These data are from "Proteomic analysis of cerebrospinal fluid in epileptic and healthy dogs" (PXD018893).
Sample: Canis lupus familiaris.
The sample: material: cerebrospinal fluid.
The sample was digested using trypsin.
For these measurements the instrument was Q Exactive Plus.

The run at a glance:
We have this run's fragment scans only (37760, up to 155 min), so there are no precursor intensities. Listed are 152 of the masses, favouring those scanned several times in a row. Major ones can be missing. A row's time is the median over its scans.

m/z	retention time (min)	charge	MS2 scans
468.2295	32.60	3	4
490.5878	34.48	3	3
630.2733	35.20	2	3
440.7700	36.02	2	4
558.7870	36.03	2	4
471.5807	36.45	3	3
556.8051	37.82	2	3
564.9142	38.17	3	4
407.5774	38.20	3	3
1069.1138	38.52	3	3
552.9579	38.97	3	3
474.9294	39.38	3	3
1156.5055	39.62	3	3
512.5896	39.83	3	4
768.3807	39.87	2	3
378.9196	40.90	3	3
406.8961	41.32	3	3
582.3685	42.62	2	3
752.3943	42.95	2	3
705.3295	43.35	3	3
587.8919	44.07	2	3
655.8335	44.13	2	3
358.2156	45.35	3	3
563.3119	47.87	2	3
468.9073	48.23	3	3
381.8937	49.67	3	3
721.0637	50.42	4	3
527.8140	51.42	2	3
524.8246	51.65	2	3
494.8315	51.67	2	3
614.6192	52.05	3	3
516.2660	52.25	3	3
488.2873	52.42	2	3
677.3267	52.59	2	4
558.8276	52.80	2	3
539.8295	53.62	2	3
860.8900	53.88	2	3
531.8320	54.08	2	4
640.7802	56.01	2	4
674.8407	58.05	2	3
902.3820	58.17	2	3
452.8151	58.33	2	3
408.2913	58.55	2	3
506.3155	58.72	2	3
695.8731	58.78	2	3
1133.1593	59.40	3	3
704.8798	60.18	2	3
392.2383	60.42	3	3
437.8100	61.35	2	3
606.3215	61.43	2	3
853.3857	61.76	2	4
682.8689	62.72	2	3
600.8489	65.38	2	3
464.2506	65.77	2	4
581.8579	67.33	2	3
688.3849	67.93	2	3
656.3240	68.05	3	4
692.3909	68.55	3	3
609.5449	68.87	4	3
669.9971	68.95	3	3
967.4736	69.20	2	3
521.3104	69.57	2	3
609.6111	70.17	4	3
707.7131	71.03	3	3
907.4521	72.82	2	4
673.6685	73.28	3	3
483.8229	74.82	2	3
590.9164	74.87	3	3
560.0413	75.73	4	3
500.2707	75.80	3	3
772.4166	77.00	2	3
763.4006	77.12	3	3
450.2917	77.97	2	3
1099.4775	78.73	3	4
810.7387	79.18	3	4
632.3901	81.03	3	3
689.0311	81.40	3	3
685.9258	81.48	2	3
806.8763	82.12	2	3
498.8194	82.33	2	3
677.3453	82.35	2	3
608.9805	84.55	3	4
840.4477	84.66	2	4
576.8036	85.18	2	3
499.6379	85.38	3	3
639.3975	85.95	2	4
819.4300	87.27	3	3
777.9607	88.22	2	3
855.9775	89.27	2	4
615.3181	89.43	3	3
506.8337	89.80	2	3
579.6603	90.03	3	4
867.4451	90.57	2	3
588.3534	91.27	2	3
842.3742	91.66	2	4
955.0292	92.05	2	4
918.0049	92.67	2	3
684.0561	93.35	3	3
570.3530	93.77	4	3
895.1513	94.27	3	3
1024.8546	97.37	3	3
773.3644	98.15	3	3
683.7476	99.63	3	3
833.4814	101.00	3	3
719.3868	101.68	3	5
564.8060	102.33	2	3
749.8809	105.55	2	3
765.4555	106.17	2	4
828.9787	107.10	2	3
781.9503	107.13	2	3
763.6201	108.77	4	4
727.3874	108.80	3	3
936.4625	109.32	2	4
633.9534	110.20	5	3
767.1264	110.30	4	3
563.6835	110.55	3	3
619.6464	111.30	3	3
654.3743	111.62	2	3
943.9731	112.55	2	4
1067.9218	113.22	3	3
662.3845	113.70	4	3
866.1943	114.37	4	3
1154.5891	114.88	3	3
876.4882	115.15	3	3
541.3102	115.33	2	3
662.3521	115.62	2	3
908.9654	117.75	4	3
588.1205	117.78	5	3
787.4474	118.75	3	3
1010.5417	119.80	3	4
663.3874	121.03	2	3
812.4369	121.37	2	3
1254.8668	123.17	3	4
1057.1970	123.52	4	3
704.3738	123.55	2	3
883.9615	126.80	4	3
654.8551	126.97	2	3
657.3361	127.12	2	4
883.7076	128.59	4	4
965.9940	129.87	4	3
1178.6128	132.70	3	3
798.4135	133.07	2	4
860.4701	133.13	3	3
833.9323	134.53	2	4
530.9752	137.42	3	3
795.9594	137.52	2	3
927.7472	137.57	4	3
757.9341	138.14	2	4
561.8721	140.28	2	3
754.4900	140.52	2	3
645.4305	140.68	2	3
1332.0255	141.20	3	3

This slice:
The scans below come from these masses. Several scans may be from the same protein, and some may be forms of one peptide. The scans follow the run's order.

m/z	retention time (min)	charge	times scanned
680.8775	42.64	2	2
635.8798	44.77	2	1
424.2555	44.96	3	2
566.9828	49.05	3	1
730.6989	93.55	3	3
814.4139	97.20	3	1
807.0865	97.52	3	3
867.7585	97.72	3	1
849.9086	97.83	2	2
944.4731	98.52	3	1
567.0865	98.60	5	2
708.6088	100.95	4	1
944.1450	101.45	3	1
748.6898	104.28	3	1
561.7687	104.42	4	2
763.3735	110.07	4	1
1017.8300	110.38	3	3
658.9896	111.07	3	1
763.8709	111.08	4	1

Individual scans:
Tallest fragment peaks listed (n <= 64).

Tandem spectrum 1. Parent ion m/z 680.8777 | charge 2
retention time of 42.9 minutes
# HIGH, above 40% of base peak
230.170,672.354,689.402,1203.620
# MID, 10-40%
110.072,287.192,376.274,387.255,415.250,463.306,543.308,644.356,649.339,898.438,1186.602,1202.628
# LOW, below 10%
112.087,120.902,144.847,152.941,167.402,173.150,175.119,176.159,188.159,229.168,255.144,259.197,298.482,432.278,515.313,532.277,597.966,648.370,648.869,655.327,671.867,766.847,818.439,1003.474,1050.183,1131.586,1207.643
Best match: [TMT6plex]-GQQEPESK[TMT6plex]
Conf.: confident
Alternative assignments: none found
Explained peaks:
mz,ion
376.274,y1
463.306,y2
689.402,y4
818.439,y5
287.192,b1
415.250,b2
543.308,b3
672.354,b4
898.438,b6
655.327,b4-NH3
259.197,a1
387.255,a2
515.313,a3
644.356,a4
671.867,parent-H2O++
230.170,tag ion

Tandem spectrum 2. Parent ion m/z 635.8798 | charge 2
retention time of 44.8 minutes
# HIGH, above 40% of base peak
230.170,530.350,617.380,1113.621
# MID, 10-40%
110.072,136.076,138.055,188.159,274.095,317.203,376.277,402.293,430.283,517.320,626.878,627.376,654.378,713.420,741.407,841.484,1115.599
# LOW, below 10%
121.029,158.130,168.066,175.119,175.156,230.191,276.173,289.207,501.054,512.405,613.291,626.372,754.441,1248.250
Best match: [TMT6plex]-SLSHSPGK[TMT6plex]
Conf.: confident
Alternative assignments: none found
Explained peaks:
mz,ion
376.277,y1
530.350,y3
617.380,y4
754.441,y5
841.484,y6
317.203,b1
430.283,b2
517.320,b3
654.378,b4
741.407,b5
289.207,a1
402.293,a2
713.420,a5
626.878,parent-H2O++
627.376,parent-NH3++
110.072,immonium H
230.170,tag ion

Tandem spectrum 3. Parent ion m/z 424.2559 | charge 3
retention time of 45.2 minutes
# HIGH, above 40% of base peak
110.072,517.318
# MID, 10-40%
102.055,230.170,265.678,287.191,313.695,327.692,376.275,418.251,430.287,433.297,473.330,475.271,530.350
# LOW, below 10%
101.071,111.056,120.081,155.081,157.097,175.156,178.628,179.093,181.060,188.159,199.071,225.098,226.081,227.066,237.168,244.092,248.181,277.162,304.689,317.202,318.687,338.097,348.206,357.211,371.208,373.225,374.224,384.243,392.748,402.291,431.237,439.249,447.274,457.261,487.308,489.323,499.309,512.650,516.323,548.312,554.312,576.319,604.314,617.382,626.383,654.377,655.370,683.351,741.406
The same neutral mass as scan 2, at another charge and at about the same time. The peaks in common include scan 2's b1, b2, b3, b4, b5, y1, y3 and y4.
Best match: [TMT6plex]-SLSHSPGK[TMT6plex]
Conf.: confident
Alternative assignments: none found
Explained peaks:
mz,ion
376.275,y1
433.297,y2
530.350,y3
265.678,y3++
617.382,y4
317.202,b1
430.287,b2
517.318,b3
654.377,b4
327.692,b4++
741.406,b5
371.208,b5++
499.309,b3-H2O
318.687,b4-H2O++
402.291,a2
489.323,a3
626.383,a4
418.251,parent-H2O+++
155.081,int. PG
225.098,int. SH
110.072,immonium H
230.170,tag ion

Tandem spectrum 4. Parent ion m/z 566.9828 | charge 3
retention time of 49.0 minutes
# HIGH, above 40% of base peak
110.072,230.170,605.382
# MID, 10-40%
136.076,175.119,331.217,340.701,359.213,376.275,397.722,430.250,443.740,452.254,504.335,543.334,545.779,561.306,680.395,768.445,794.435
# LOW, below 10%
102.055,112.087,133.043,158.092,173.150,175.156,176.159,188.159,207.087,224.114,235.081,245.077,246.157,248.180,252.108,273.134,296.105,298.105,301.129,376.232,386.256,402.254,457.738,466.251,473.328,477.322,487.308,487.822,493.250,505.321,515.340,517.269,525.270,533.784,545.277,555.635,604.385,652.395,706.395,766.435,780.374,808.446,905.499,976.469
Best match: [TMT6plex]-EALHNHYTQK[TMT6plex]
Conf.: confident
Alternative assignments: none found
Explained peaks:
mz,ion
376.275,y1
504.335,y2
605.382,y3
768.445,y4
905.499,y5
359.213,b1
430.250,b2
543.334,b3
680.395,b4
340.701,b4++
794.435,b5
397.722,b5++
466.251,b6++
487.308,y2-NH3
457.738,b6-NH3++
331.217,a1
402.254,a2
515.340,a3
652.395,a4
766.435,a5
561.306,parent-NH3+++
224.114,int. HN-CO
252.108,int. HN
273.134,int. HY-CO
301.129,int. HY
102.055,immonium E
110.072,immonium H
136.076,immonium Y
230.170,tag ion

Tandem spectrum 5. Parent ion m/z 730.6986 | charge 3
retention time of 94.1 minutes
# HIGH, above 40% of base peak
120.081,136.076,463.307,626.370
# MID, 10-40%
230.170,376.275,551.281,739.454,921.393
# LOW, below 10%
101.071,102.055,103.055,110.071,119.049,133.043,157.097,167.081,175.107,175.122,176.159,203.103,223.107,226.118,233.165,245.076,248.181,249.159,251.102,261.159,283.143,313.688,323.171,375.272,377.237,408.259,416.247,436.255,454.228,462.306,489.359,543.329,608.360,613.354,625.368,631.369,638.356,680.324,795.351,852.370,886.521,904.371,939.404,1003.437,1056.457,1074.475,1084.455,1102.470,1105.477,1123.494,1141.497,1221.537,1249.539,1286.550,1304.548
Best match: TTPPQLDEDGSYFLYSK[TMT6plex]
Conf.: confident
Alternative assignments: none found
Explained peaks:
mz,ion
376.275,y1
463.307,y2
626.370,y3
313.688,y3++
739.454,y4
886.521,y5
203.103,b2
638.356,b6
1141.497,b11
608.360,y3-H2O
1123.494,b11-H2O
1286.550,b12-H2O
175.107,a2
223.107,int. SY-CO
226.118,int. PQ
233.165,int. FL-CO
245.076,int. DE
251.102,int. SY
261.159,int. FL
323.171,int. PPQ
436.255,int. PPQL
454.228,int. PQLD
551.281,int. PPQLD
680.324,int. PPQLDE
101.071,immonium Q
102.055,immonium E
120.081,immonium F
136.076,immonium Y
230.170,tag ion

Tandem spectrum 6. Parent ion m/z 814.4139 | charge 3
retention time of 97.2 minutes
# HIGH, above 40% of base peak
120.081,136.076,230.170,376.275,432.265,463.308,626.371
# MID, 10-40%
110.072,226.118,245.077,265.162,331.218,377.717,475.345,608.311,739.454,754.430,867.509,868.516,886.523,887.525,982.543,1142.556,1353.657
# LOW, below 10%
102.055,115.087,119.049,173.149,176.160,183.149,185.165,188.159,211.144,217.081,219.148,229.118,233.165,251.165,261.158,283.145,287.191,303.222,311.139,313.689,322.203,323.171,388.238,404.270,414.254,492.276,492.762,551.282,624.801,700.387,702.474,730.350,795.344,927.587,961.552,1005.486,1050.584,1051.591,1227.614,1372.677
Against scan 5, this peptide measures about 251.15 Da heavier. Shared peaks include that scan's y1, y2, y3++, y4 and y5.
Best match: [TMT6plex]-TTPPQLDEDGSYFLYSK[TMT6plex] and a sodium ion in place of a proton (+21.982 Da), position not fixed by the fragments
Conf.: probable
Alternative assignments: none found
Explained peaks:
mz,ion
376.275,y1
463.308,y2
313.689,y3++
739.454,y4
886.523,y5
730.350,y10++
1005.486,y15++
331.218,b1
432.265,b2
626.371,b4
754.430,b5
867.509,b6
982.543,b7
868.516,y5-H2O
414.254,b2-H2O
303.222,a1
404.270,a2
217.081,int. DE-CO
226.118,int. PQ
229.118,int. LD
233.165,int. FL-CO
245.077,int. DE
261.158,int. FL
283.145,int. YF-CO
311.139,int. YF
323.171,int. PPQ
551.282,int. PPQLD
102.055,immonium E
120.081,immonium F
136.076,immonium Y
230.170,tag ion
887.525,y5 iso1

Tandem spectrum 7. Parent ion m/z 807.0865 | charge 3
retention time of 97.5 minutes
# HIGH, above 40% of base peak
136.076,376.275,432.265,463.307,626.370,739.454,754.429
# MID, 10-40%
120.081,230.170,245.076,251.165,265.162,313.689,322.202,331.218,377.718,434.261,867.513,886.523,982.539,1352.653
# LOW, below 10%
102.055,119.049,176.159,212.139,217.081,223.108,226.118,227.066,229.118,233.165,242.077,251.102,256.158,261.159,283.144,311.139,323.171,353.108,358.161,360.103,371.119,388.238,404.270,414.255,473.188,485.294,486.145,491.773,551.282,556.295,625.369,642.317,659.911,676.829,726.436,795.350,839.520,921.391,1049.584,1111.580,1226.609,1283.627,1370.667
Relative to scan 5, the neutral mass is about 229.16 Da heavier. The peaks in common include that scan's y1, y2, y3++, y4 and y5. Shifted by that mass: scan 5's b2 to 432.265, b6 to 867.513, b11 to 1370.667.
Best match: [TMT6plex]-TTPPQLDEDGSYFLYSK[TMT6plex]
Conf.: confident
Alternative assignments: none found
Explained peaks:
mz,ion
376.275,y1
463.307,y2
313.689,y3++
739.454,y4
886.523,y5
1049.584,y6
331.218,b1
432.265,b2
626.370,b4
754.429,b5
867.513,b6
982.539,b7
1111.580,b8
1226.609,b9
1283.627,b10
1370.667,b11
414.255,b2-H2O
1352.653,b11-H2O
404.270,a2
726.436,a5
839.520,a6
217.081,int. DE-CO
223.108,int. SY-CO
226.118,int. PQ
227.066,int. DE-H2O
229.118,int. LD
233.165,int. FL-CO
245.076,int. DE
251.102,int. SY
261.159,int. FL
283.144,int. YF-CO
311.139,int. YF
323.171,int. PPQ
358.161,int. LDE
360.103,int. DED
473.188,int. LDED
551.282,int. PPQLD
102.055,immonium E
120.081,immonium F
136.076,immonium Y
230.170,tag ion

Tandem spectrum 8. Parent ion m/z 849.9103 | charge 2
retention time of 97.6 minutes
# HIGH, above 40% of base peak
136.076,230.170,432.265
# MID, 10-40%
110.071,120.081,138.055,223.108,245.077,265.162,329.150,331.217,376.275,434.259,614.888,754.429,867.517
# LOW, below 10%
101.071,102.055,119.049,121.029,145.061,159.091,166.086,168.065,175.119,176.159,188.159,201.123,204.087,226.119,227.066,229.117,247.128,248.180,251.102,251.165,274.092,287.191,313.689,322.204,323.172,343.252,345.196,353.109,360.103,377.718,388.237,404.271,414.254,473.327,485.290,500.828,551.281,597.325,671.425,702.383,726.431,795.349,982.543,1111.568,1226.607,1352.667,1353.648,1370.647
Compared with scan 7, this peptide measures about 720.43 Da lighter. Shared peaks include scan 7's b1, b2, b5, b6, b7, b8, b9 and b11. Shifted by that mass: that scan's y5 to 166.086 (y1 here), y6 to 329.150 (y2 here).
Best match: [TMT6plex]-TTPPQLDEDGSYF
Conf.: confident
Alternative assignments: none found
Explained peaks:
mz,ion
166.086,y1
329.150,y2
331.217,b1
432.265,b2
754.429,b5
867.517,b6
982.543,b7
1111.568,b8
1226.607,b9
1370.647,b11
414.254,b2-H2O
1352.667,b11-H2O
1353.648,b11-NH3
404.271,a2
726.431,a5
145.061,int. GS
201.123,int. LD-CO
223.108,int. SY-CO
226.119,int. PQ
227.066,int. DE-H2O
229.117,int. LD
245.077,int. DE
251.102,int. SY
323.172,int. PPQ
360.103,int. DED
551.281,int. PPQLD
101.071,immonium Q
102.055,immonium E
120.081,immonium F
136.076,immonium Y
230.170,tag ion

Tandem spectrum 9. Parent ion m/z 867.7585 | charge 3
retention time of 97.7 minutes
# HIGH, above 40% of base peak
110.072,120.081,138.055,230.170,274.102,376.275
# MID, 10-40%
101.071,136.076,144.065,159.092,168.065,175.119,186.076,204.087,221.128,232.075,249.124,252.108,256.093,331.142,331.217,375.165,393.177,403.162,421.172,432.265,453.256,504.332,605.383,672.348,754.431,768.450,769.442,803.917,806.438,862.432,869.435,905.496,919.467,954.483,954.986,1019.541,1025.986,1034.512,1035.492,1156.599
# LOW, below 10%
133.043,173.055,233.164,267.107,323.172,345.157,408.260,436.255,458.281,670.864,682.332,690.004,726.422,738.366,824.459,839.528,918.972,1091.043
Compared with scan 4, this peptide measures about 902.33 Da heavier. The peaks in common include that scan's y1, y2, y3, y4 and y5.
Best match: GDTFIC[Carbamidomethyl]AVMHEALHNHYTQK[TMT6plex]
Conf.: confident
Alternative assignments: none found
Explained peaks:
mz,ion
376.275,y1
504.332,y2
605.383,y3
768.450,y4
905.496,y5
453.256,y5++
1019.541,y6
1156.599,y7
670.864,y9++
803.917,y11++
869.435,y12++
918.972,y13++
954.483,y14++
1034.512,y15++
1091.043,y16++
173.055,b2
274.102,b3
421.172,b4
1025.986,y15-NH3++
256.093,b3-H2O
403.162,b4-H2O
393.177,a4
221.128,int. TF-CO
232.075,int. C[Carbamidomethyl]A
249.124,int. TF
252.108,int. HN
267.107,int. HE
331.142,int. C[Carbamidomethyl]AV
345.157,int. IC[Carbamidomethyl]A
101.071,immonium Q
110.072,immonium H
120.081,immonium F
133.043,immonium C(cam)
136.076,immonium Y
230.170,tag ion
919.467,y13++ iso1
954.986,y14++ iso1

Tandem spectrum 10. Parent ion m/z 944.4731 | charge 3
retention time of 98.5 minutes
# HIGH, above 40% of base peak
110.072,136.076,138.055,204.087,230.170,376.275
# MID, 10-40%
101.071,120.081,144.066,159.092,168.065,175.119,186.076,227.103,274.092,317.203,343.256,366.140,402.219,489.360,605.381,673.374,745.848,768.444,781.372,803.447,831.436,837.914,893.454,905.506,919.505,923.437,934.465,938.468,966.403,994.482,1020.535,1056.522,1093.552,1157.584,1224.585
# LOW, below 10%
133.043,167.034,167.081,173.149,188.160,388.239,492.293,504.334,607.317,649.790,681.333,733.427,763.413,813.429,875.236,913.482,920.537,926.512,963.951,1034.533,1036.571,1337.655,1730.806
Against scan 9, this peptide measures about 230.14 Da heavier. Shared peaks include scan 9's y1, y2, y3, y4 and y5.
Best match: [TMT6plex]-GDTFIC[Carbamidomethyl]AVMHEALHN[Deamidated]HYTQK[TMT6plex]
Conf.: confident
Alternative assignments: none found
Explained peaks:
mz,ion
376.275,y1
504.334,y2
605.381,y3
768.444,y4
905.506,y5
1020.535,y6
1157.584,y7
402.219,b2
763.413,b5
923.437,b6
994.482,b7
1093.552,b8
1224.585,b9
681.333,b10++
745.848,b11++
781.372,b12++
837.914,b13++
963.951,b15++
938.468,parent-H2O+++
101.071,immonium Q
110.072,immonium H
120.081,immonium F
133.043,immonium C(cam)
136.076,immonium Y
230.170,tag ion

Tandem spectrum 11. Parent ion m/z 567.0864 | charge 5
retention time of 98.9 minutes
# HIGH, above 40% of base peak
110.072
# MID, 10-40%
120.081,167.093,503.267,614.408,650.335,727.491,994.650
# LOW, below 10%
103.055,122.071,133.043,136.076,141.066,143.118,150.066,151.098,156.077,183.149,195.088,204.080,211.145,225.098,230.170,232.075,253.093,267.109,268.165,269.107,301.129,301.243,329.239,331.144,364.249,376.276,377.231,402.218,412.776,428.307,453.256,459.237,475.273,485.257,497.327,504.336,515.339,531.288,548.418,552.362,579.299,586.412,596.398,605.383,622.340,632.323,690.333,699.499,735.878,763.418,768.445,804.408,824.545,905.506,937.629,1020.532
Same neutral mass as scan 10, at another charge and at about the same time. The peaks in common include scan 10's b2, b5, y1, y2, y3, y4, y5 and y6.
Best match: [TMT6plex]-GDTFIC[Carbamidomethyl]AVMHEALHN[Deamidated]HYTQK[TMT6plex]
Conf.: confident
Alternative assignments: none found
Explained peaks:
mz,ion
376.276,y1
504.336,y2
605.383,y3
768.445,y4
905.506,y5
453.256,y5++
1020.532,y6
579.299,y7++
735.878,y10++
804.408,y11++
690.333,y15+++
402.218,b2
503.267,b3
650.335,b4
763.418,b5
485.257,b3-H2O
632.323,b4-H2O
475.273,a3
622.340,a4
204.080,int. C[Carbamidomethyl]A-CO
225.098,int. HN[Deamidated]-CO
232.075,int. C[Carbamidomethyl]A
253.093,int. HN[Deamidated]
267.109,int. HE
269.107,int. MH
301.129,int. HY
331.144,int. C[Carbamidomethyl]AV
110.072,immonium H
120.081,immonium F
133.043,immonium C(cam)
136.076,immonium Y
230.170,tag ion

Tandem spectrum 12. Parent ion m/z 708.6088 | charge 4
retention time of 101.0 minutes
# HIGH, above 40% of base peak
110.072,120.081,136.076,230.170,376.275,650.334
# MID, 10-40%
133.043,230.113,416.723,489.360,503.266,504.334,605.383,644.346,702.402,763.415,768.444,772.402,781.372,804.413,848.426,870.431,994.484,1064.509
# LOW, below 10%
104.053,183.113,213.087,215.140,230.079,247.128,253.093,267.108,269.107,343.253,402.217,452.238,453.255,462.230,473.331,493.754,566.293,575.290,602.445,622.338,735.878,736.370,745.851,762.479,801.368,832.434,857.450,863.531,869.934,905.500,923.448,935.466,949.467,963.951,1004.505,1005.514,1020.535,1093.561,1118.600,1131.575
Same neutral mass as scan 10, at another charge, but 2 min later. Shared peaks include scan 10's b12++, b15++, y1, y2, y3, y4, y5 and y6.
Best match: [TMT6plex]-GDTFIC[Carbamidomethyl]AVMHEALHN[Deamidated]HYTQK[TMT6plex]
Conf.: confident
Alternative assignments: none found
Explained peaks:
mz,ion
376.275,y1
504.334,y2
605.383,y3
768.444,y4
905.500,y5
453.255,y5++
1020.535,y6
735.878,y10++
804.413,y11++
869.934,y12++
402.217,b2
503.266,b3
650.334,b4
763.415,b5
923.448,b6
994.484,b7
1093.561,b8
745.851,b11++
781.372,b12++
963.951,b15++
622.338,a4
230.113,int. TQ
253.093,int. HN[Deamidated]
267.108,int. HE
269.107,int. MH
104.053,immonium M
110.072,immonium H
120.081,immonium F
133.043,immonium C(cam)
136.076,immonium Y
230.170,tag ion
870.431,y12++ iso1

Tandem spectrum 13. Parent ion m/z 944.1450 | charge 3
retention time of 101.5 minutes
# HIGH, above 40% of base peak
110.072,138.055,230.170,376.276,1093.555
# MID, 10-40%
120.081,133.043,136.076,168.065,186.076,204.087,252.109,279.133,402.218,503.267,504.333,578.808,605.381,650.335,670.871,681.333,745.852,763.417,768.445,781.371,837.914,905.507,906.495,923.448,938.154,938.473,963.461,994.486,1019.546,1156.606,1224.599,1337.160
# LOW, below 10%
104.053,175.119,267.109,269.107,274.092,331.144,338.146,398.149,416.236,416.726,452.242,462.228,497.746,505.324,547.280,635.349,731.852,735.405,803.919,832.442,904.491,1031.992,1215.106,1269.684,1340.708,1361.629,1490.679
Compared with scan 9, this peptide measures about 229.16 Da heavier. Recurring here: that scan's y2, y3, y4, y5, y6, y7, y9++ and y11++. Shifted by that mass: scan 9's b2 to 402.218, b3 to 503.267, b4 to 650.335.
Best match: [TMT6plex]-GDTFIC[Carbamidomethyl]AVMHEALHNHYTQK[TMT6plex]
Conf.: confident
Alternative assignments: none found
Explained peaks:
mz,ion
376.276,y1
504.333,y2
605.381,y3
768.445,y4
905.507,y5
1019.546,y6
1156.606,y7
578.808,y7++
1269.684,y8
635.349,y8++
670.871,y9++
803.919,y11++
1215.106,y18++
402.218,b2
503.267,b3
650.335,b4
763.417,b5
923.448,b6
994.486,b7
1093.555,b8
1224.599,b9
681.333,b10++
745.852,b11++
781.371,b12++
837.914,b13++
963.461,b15++
1031.992,b16++
938.473,parent-NH3+++
252.109,int. HN
267.109,int. HE
269.107,int. MH
331.144,int. C[Carbamidomethyl]AV
338.146,int. HEA
398.149,int. MHE
104.053,immonium M
110.072,immonium H
120.081,immonium F
133.043,immonium C(cam)
136.076,immonium Y
230.170,tag ion

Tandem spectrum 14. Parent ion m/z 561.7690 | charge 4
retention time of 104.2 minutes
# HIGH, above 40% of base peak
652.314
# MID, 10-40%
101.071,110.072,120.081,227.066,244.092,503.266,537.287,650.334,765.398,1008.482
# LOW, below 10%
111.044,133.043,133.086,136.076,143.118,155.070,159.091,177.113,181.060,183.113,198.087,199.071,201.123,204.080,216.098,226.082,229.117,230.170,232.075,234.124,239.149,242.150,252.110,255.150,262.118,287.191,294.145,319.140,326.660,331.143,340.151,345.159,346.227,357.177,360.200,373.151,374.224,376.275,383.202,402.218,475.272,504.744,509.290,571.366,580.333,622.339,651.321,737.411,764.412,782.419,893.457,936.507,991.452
Best match: [TMT6plex]-GDTFIC[Carbamidomethyl]AVMHEALHNHY
Conf.: unlikely
Alternative assignments: none found
Explained peaks:
mz,ion
319.140,y2
287.191,b1
402.218,b2
503.266,b3
650.334,b4
374.224,a2
475.272,a3
622.339,a4
204.080,int. C[Carbamidomethyl]A-CO
232.075,int. C[Carbamidomethyl]A
252.110,int. HN
331.143,int. C[Carbamidomethyl]AV
345.159,int. IC[Carbamidomethyl]A
110.072,immonium H
120.081,immonium F
133.043,immonium C(cam)
136.076,immonium Y
230.170,tag ion

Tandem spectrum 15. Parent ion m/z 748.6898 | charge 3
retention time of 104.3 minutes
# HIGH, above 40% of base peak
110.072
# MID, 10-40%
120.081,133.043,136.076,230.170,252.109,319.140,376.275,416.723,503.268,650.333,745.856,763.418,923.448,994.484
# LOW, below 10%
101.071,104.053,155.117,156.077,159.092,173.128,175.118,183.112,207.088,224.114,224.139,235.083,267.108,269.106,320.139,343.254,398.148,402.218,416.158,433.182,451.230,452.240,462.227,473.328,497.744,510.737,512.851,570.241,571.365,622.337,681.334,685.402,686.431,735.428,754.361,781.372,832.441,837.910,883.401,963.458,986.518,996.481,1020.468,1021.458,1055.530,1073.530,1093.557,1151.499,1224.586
Compared with scan 13, this peptide measures about 586.37 Da lighter. Recurring here: scan 13's b7, b8, b9, b10++, b11++, b12++, b13++ and b15++. Moved by the same mass, divided by the ion's charge: that scan's y5 to 319.140 (y2 here), y6 to 433.182 (y3 here), y7 to 570.241 (y4 here), y11++ to 510.737 (y8++ here).
Best match: [TMT6plex]-GDTFIC[Carbamidomethyl]AVMHEALHNHY
Conf.: confident
Alternative assignments: none found
Explained peaks:
mz,ion
319.140,y2
433.182,y3
570.241,y4
754.361,y6
883.401,y7
1020.468,y8
510.737,y8++
1151.499,y9
402.218,b2
503.268,b3
650.333,b4
763.418,b5
923.448,b6
994.484,b7
1093.557,b8
1224.586,b9
681.334,b10++
745.856,b11++
781.372,b12++
837.910,b13++
963.458,b15++
416.158,y3-NH3
622.337,a4
735.428,a5
224.114,int. HN-CO
252.109,int. HN
267.108,int. HE
269.106,int. MH
398.148,int. MHE
451.230,int. HEAL
104.053,immonium M
110.072,immonium H
120.081,immonium F
133.043,immonium C(cam)
136.076,immonium Y
230.170,tag ion

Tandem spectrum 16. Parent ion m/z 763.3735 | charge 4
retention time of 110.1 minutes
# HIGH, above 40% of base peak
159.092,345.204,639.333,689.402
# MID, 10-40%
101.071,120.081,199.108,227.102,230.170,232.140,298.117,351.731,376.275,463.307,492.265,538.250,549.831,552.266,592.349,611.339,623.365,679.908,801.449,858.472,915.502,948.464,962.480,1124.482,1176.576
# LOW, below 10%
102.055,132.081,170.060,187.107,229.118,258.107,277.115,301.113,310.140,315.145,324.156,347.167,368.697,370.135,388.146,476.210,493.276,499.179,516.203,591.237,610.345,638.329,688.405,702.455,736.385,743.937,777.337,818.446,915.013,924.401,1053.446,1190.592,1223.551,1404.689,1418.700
Against scan 1, the neutral mass is about 1689.72 Da heavier. The peaks in common include that scan's y1, y2, y4 and y5.
Best match: [TMT6plex]-DFFPPDIDVEWQSNGQQEPESK[TMT6plex]
Conf.: confident
Alternative assignments: none found
Explained peaks:
mz,ion
376.275,y1
463.307,y2
592.349,y3
689.402,y4
818.446,y5
492.265,b2
639.333,b3
736.385,b4
948.464,b6
1176.576,b8
1404.689,b10
611.339,a3
199.108,int. EP-CO
227.102,int. EP
229.118,int. DI
258.107,int. QE
310.140,int. PPD
315.145,int. WQ
538.250,int. PPDID
101.071,immonium Q
102.055,immonium E
120.081,immonium F
159.092,immonium W
230.170,tag ion

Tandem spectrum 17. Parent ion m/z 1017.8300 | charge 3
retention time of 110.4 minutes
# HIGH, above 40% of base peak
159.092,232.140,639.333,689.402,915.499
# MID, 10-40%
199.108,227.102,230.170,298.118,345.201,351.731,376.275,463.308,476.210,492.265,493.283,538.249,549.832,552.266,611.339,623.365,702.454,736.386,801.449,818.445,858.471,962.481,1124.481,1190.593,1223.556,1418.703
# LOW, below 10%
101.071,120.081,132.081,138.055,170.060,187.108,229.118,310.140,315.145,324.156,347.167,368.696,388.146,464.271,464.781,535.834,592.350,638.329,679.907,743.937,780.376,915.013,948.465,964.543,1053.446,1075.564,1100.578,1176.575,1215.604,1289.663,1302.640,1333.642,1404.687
Compared with scan 16, this peptide measures about 1.00 Da heavier. The peaks in common include that scan's b6, b8, b10, y1, y2, y3, y4 and y5.
Best match: [TMT6plex]-DFFPPDIDVEWQSN[Deamidated]GQQEPESK[TMT6plex]
Conf.: likely
Alternative assignments: [TMT6plex]-DFFPPDIDVEWQSNGQQEPESK[TMT6plex] via the M+1 peak (unlikely); [TMT6plex]-DFFPPDIDVEWQSNGQ[Deamidated]QEPESK[TMT6plex] (unlikely); [TMT6plex]-DFFPPDIDVEWQSNGQQ[Deamidated]EPESK[TMT6plex] (unlikely)
Explained peaks under the best match:
mz,ion
376.275,y1
463.308,y2
592.350,y3
689.402,y4
818.445,y5
1333.642,y10
492.265,b2
639.333,b3
736.386,b4
948.465,b6
1176.575,b8
1404.687,b10
464.271,a2
611.339,a3
199.108,int. EP-CO
227.102,int. EP
229.118,int. DI
310.140,int. PPD
315.145,int. WQ
388.146,int. QSN[Deamidated]G
538.249,int. PPDID
101.071,immonium Q
120.081,immonium F
159.092,immonium W
230.170,tag ion

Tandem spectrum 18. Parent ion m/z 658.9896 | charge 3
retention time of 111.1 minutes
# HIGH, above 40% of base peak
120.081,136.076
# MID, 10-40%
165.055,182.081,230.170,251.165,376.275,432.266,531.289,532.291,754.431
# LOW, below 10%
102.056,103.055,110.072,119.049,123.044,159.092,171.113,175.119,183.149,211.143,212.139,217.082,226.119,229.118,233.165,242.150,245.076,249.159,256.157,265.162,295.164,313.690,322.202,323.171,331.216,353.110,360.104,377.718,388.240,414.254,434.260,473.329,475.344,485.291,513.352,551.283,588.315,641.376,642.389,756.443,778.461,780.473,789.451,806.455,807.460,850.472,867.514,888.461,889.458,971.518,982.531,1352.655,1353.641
Relative to scan 8, the neutral mass is about 276.14 Da heavier. The peaks in common include that scan's b1, b2, b5, b6 and b7.
Best match: [TMT6plex]-TTPPQLDEDGSYFLY
Conf.: confident
Alternative assignments: none found
Explained peaks:
mz,ion
182.081,y1
295.164,y2
331.216,b1
432.266,b2
754.431,b5
867.514,b6
982.531,b7
414.254,b2-H2O
1352.655,b11-H2O
1353.641,b11-NH3
217.082,int. DE-CO
226.119,int. PQ
229.118,int. LD
242.150,int. QL
245.076,int. DE
323.171,int. PPQ
360.104,int. DED
551.283,int. PPQLD
102.056,immonium E
120.081,immonium F
136.076,immonium Y
230.170,tag ion

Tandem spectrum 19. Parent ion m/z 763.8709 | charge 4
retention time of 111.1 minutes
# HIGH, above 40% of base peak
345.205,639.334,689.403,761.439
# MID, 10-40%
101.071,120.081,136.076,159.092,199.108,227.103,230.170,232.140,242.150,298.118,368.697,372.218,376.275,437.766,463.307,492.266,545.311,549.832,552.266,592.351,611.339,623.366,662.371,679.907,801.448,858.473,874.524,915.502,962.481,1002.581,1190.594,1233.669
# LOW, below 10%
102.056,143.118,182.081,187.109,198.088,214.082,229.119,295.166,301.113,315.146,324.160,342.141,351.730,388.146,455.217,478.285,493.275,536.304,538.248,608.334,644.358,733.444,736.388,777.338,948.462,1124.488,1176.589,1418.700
Best match: [TMT6plex]-DFFPPDIDVEWQSNGQ[Deamidated]QEPESK[TMT6plex] via the M+1 peak
Conf.: unlikely
Alternative assignments: [TMT6plex]-DFFPPDIDVEWQ[Deamidated]SNGQQEPESK[TMT6plex] via the M+1 peak (unlikely); [TMT6plex]-DFFPPDIDVEWQSN[Deamidated]GQ[Deamidated]QEPESK[TMT6plex] (unlikely); [TMT6plex]-DFFPPDIDVEWQSN[Deamidated]GQQ[Deamidated]EPESK[TMT6plex] (unlikely)
Explained peaks under the best match:
mz,ion
376.275,y1
463.307,y2
592.351,y3
689.403,y4
345.205,y4++
492.266,b2
639.334,b3
736.388,b4
948.462,b6
611.339,a3
301.113,int. NGQ[Deamidated]
388.146,int. SNGQ[Deamidated]
538.248,int. PPDID
101.071,immonium Q
102.056,immonium E
120.081,immonium F
159.092,immonium W
230.170,tag ion

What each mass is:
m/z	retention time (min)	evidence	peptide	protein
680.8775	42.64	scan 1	[TMT6plex]-GQQEPESK[TMT6plex]	Ig-like domain-containing protein (A0A8I3NT93)
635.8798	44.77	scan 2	[TMT6plex]-SLSHSPGK[TMT6plex]	Ig-like domain-containing protein (A0A8I3NT93)
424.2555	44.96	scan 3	[TMT6plex]-SLSHSPGK[TMT6plex]	Ig-like domain-containing protein (A0A8I3NT93)
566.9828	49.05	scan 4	[TMT6plex]-EALHNHYTQK[TMT6plex]	Ig-like domain-containing protein (A0A8I3NT93)
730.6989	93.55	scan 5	TTPPQLDEDGSYFLYSK[TMT6plex]	Ig-like domain-containing protein (A0A8I3NT93)
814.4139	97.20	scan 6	[TMT6plex]-TTPPQLDEDGSYFLYSK[TMT6plex] + a sodium ion in place of a proton (+21.982 Da) (site open)	Ig-like domain-containing protein (A0A8I3NT93)
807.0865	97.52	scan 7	[TMT6plex]-TTPPQLDEDGSYFLYSK[TMT6plex]	Ig-like domain-containing protein (A0A8I3NT93)
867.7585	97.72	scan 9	GDTFIC[Carbamidomethyl]AVMHEALHNHYTQK[TMT6plex]	Ig-like domain-containing protein (A0A8I3NT93)
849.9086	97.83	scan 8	[TMT6plex]-TTPPQLDEDGSYF	Ig-like domain-containing protein (A0A8I3NT93)
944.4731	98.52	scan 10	[TMT6plex]-GDTFIC[Carbamidomethyl]AVMHEALHN[Deamidated]HYTQK[TMT6plex]	Ig-like domain-containing protein (A0A8I3NT93)
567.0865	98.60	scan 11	[TMT6plex]-GDTFIC[Carbamidomethyl]AVMHEALHN[Deamidated]HYTQK[TMT6plex]	Ig-like domain-containing protein (A0A8I3NT93)
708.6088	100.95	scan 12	[TMT6plex]-GDTFIC[Carbamidomethyl]AVMHEALHN[Deamidated]HYTQK[TMT6plex]	Ig-like domain-containing protein (A0A8I3NT93)
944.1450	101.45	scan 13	[TMT6plex]-GDTFIC[Carbamidomethyl]AVMHEALHNHYTQK[TMT6plex]	Ig-like domain-containing protein (A0A8I3NT93)
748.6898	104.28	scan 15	[TMT6plex]-GDTFIC[Carbamidomethyl]AVMHEALHNHY	Ig-like domain-containing protein (A0A8I3NT93)
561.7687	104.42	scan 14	[TMT6plex]-GDTFIC[Carbamidomethyl]AVMHEALHNHY (only a guess)	Ig-like domain-containing protein (A0A8I3NT93), if the peptide is right
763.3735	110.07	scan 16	[TMT6plex]-DFFPPDIDVEWQSNGQQEPESK[TMT6plex]	Ig-like domain-containing protein (A0A8I3NT93)
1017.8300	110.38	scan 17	[TMT6plex]-DFFPPDIDVEWQSN[Deamidated]GQQEPESK[TMT6plex] (modification uncertain)	Ig-like domain-containing protein (A0A8I3NT93)
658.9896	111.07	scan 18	[TMT6plex]-TTPPQLDEDGSYFLY	Ig-like domain-containing protein (A0A8I3NT93)
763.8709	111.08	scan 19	[TMT6plex]-DFFPPDIDVEWQSNGQ[Deamidated]QEPESK[TMT6plex] via the M+1 peak (only a guess)	Ig-like domain-containing protein (A0A8I3NT93), if the peptide is right

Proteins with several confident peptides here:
- Scans 1, 2, 3, 4, 5, 6, 7, 8, 9, 10, 11, 12, 13, 15, 16, 17 and 18: 9 peptides of Ig-like domain-containing protein (A0A8I3NT93). These scans cover residues 388-409, 412-428 and 439-466 of its 466 residues. Scans 14 and 19 may belong here too.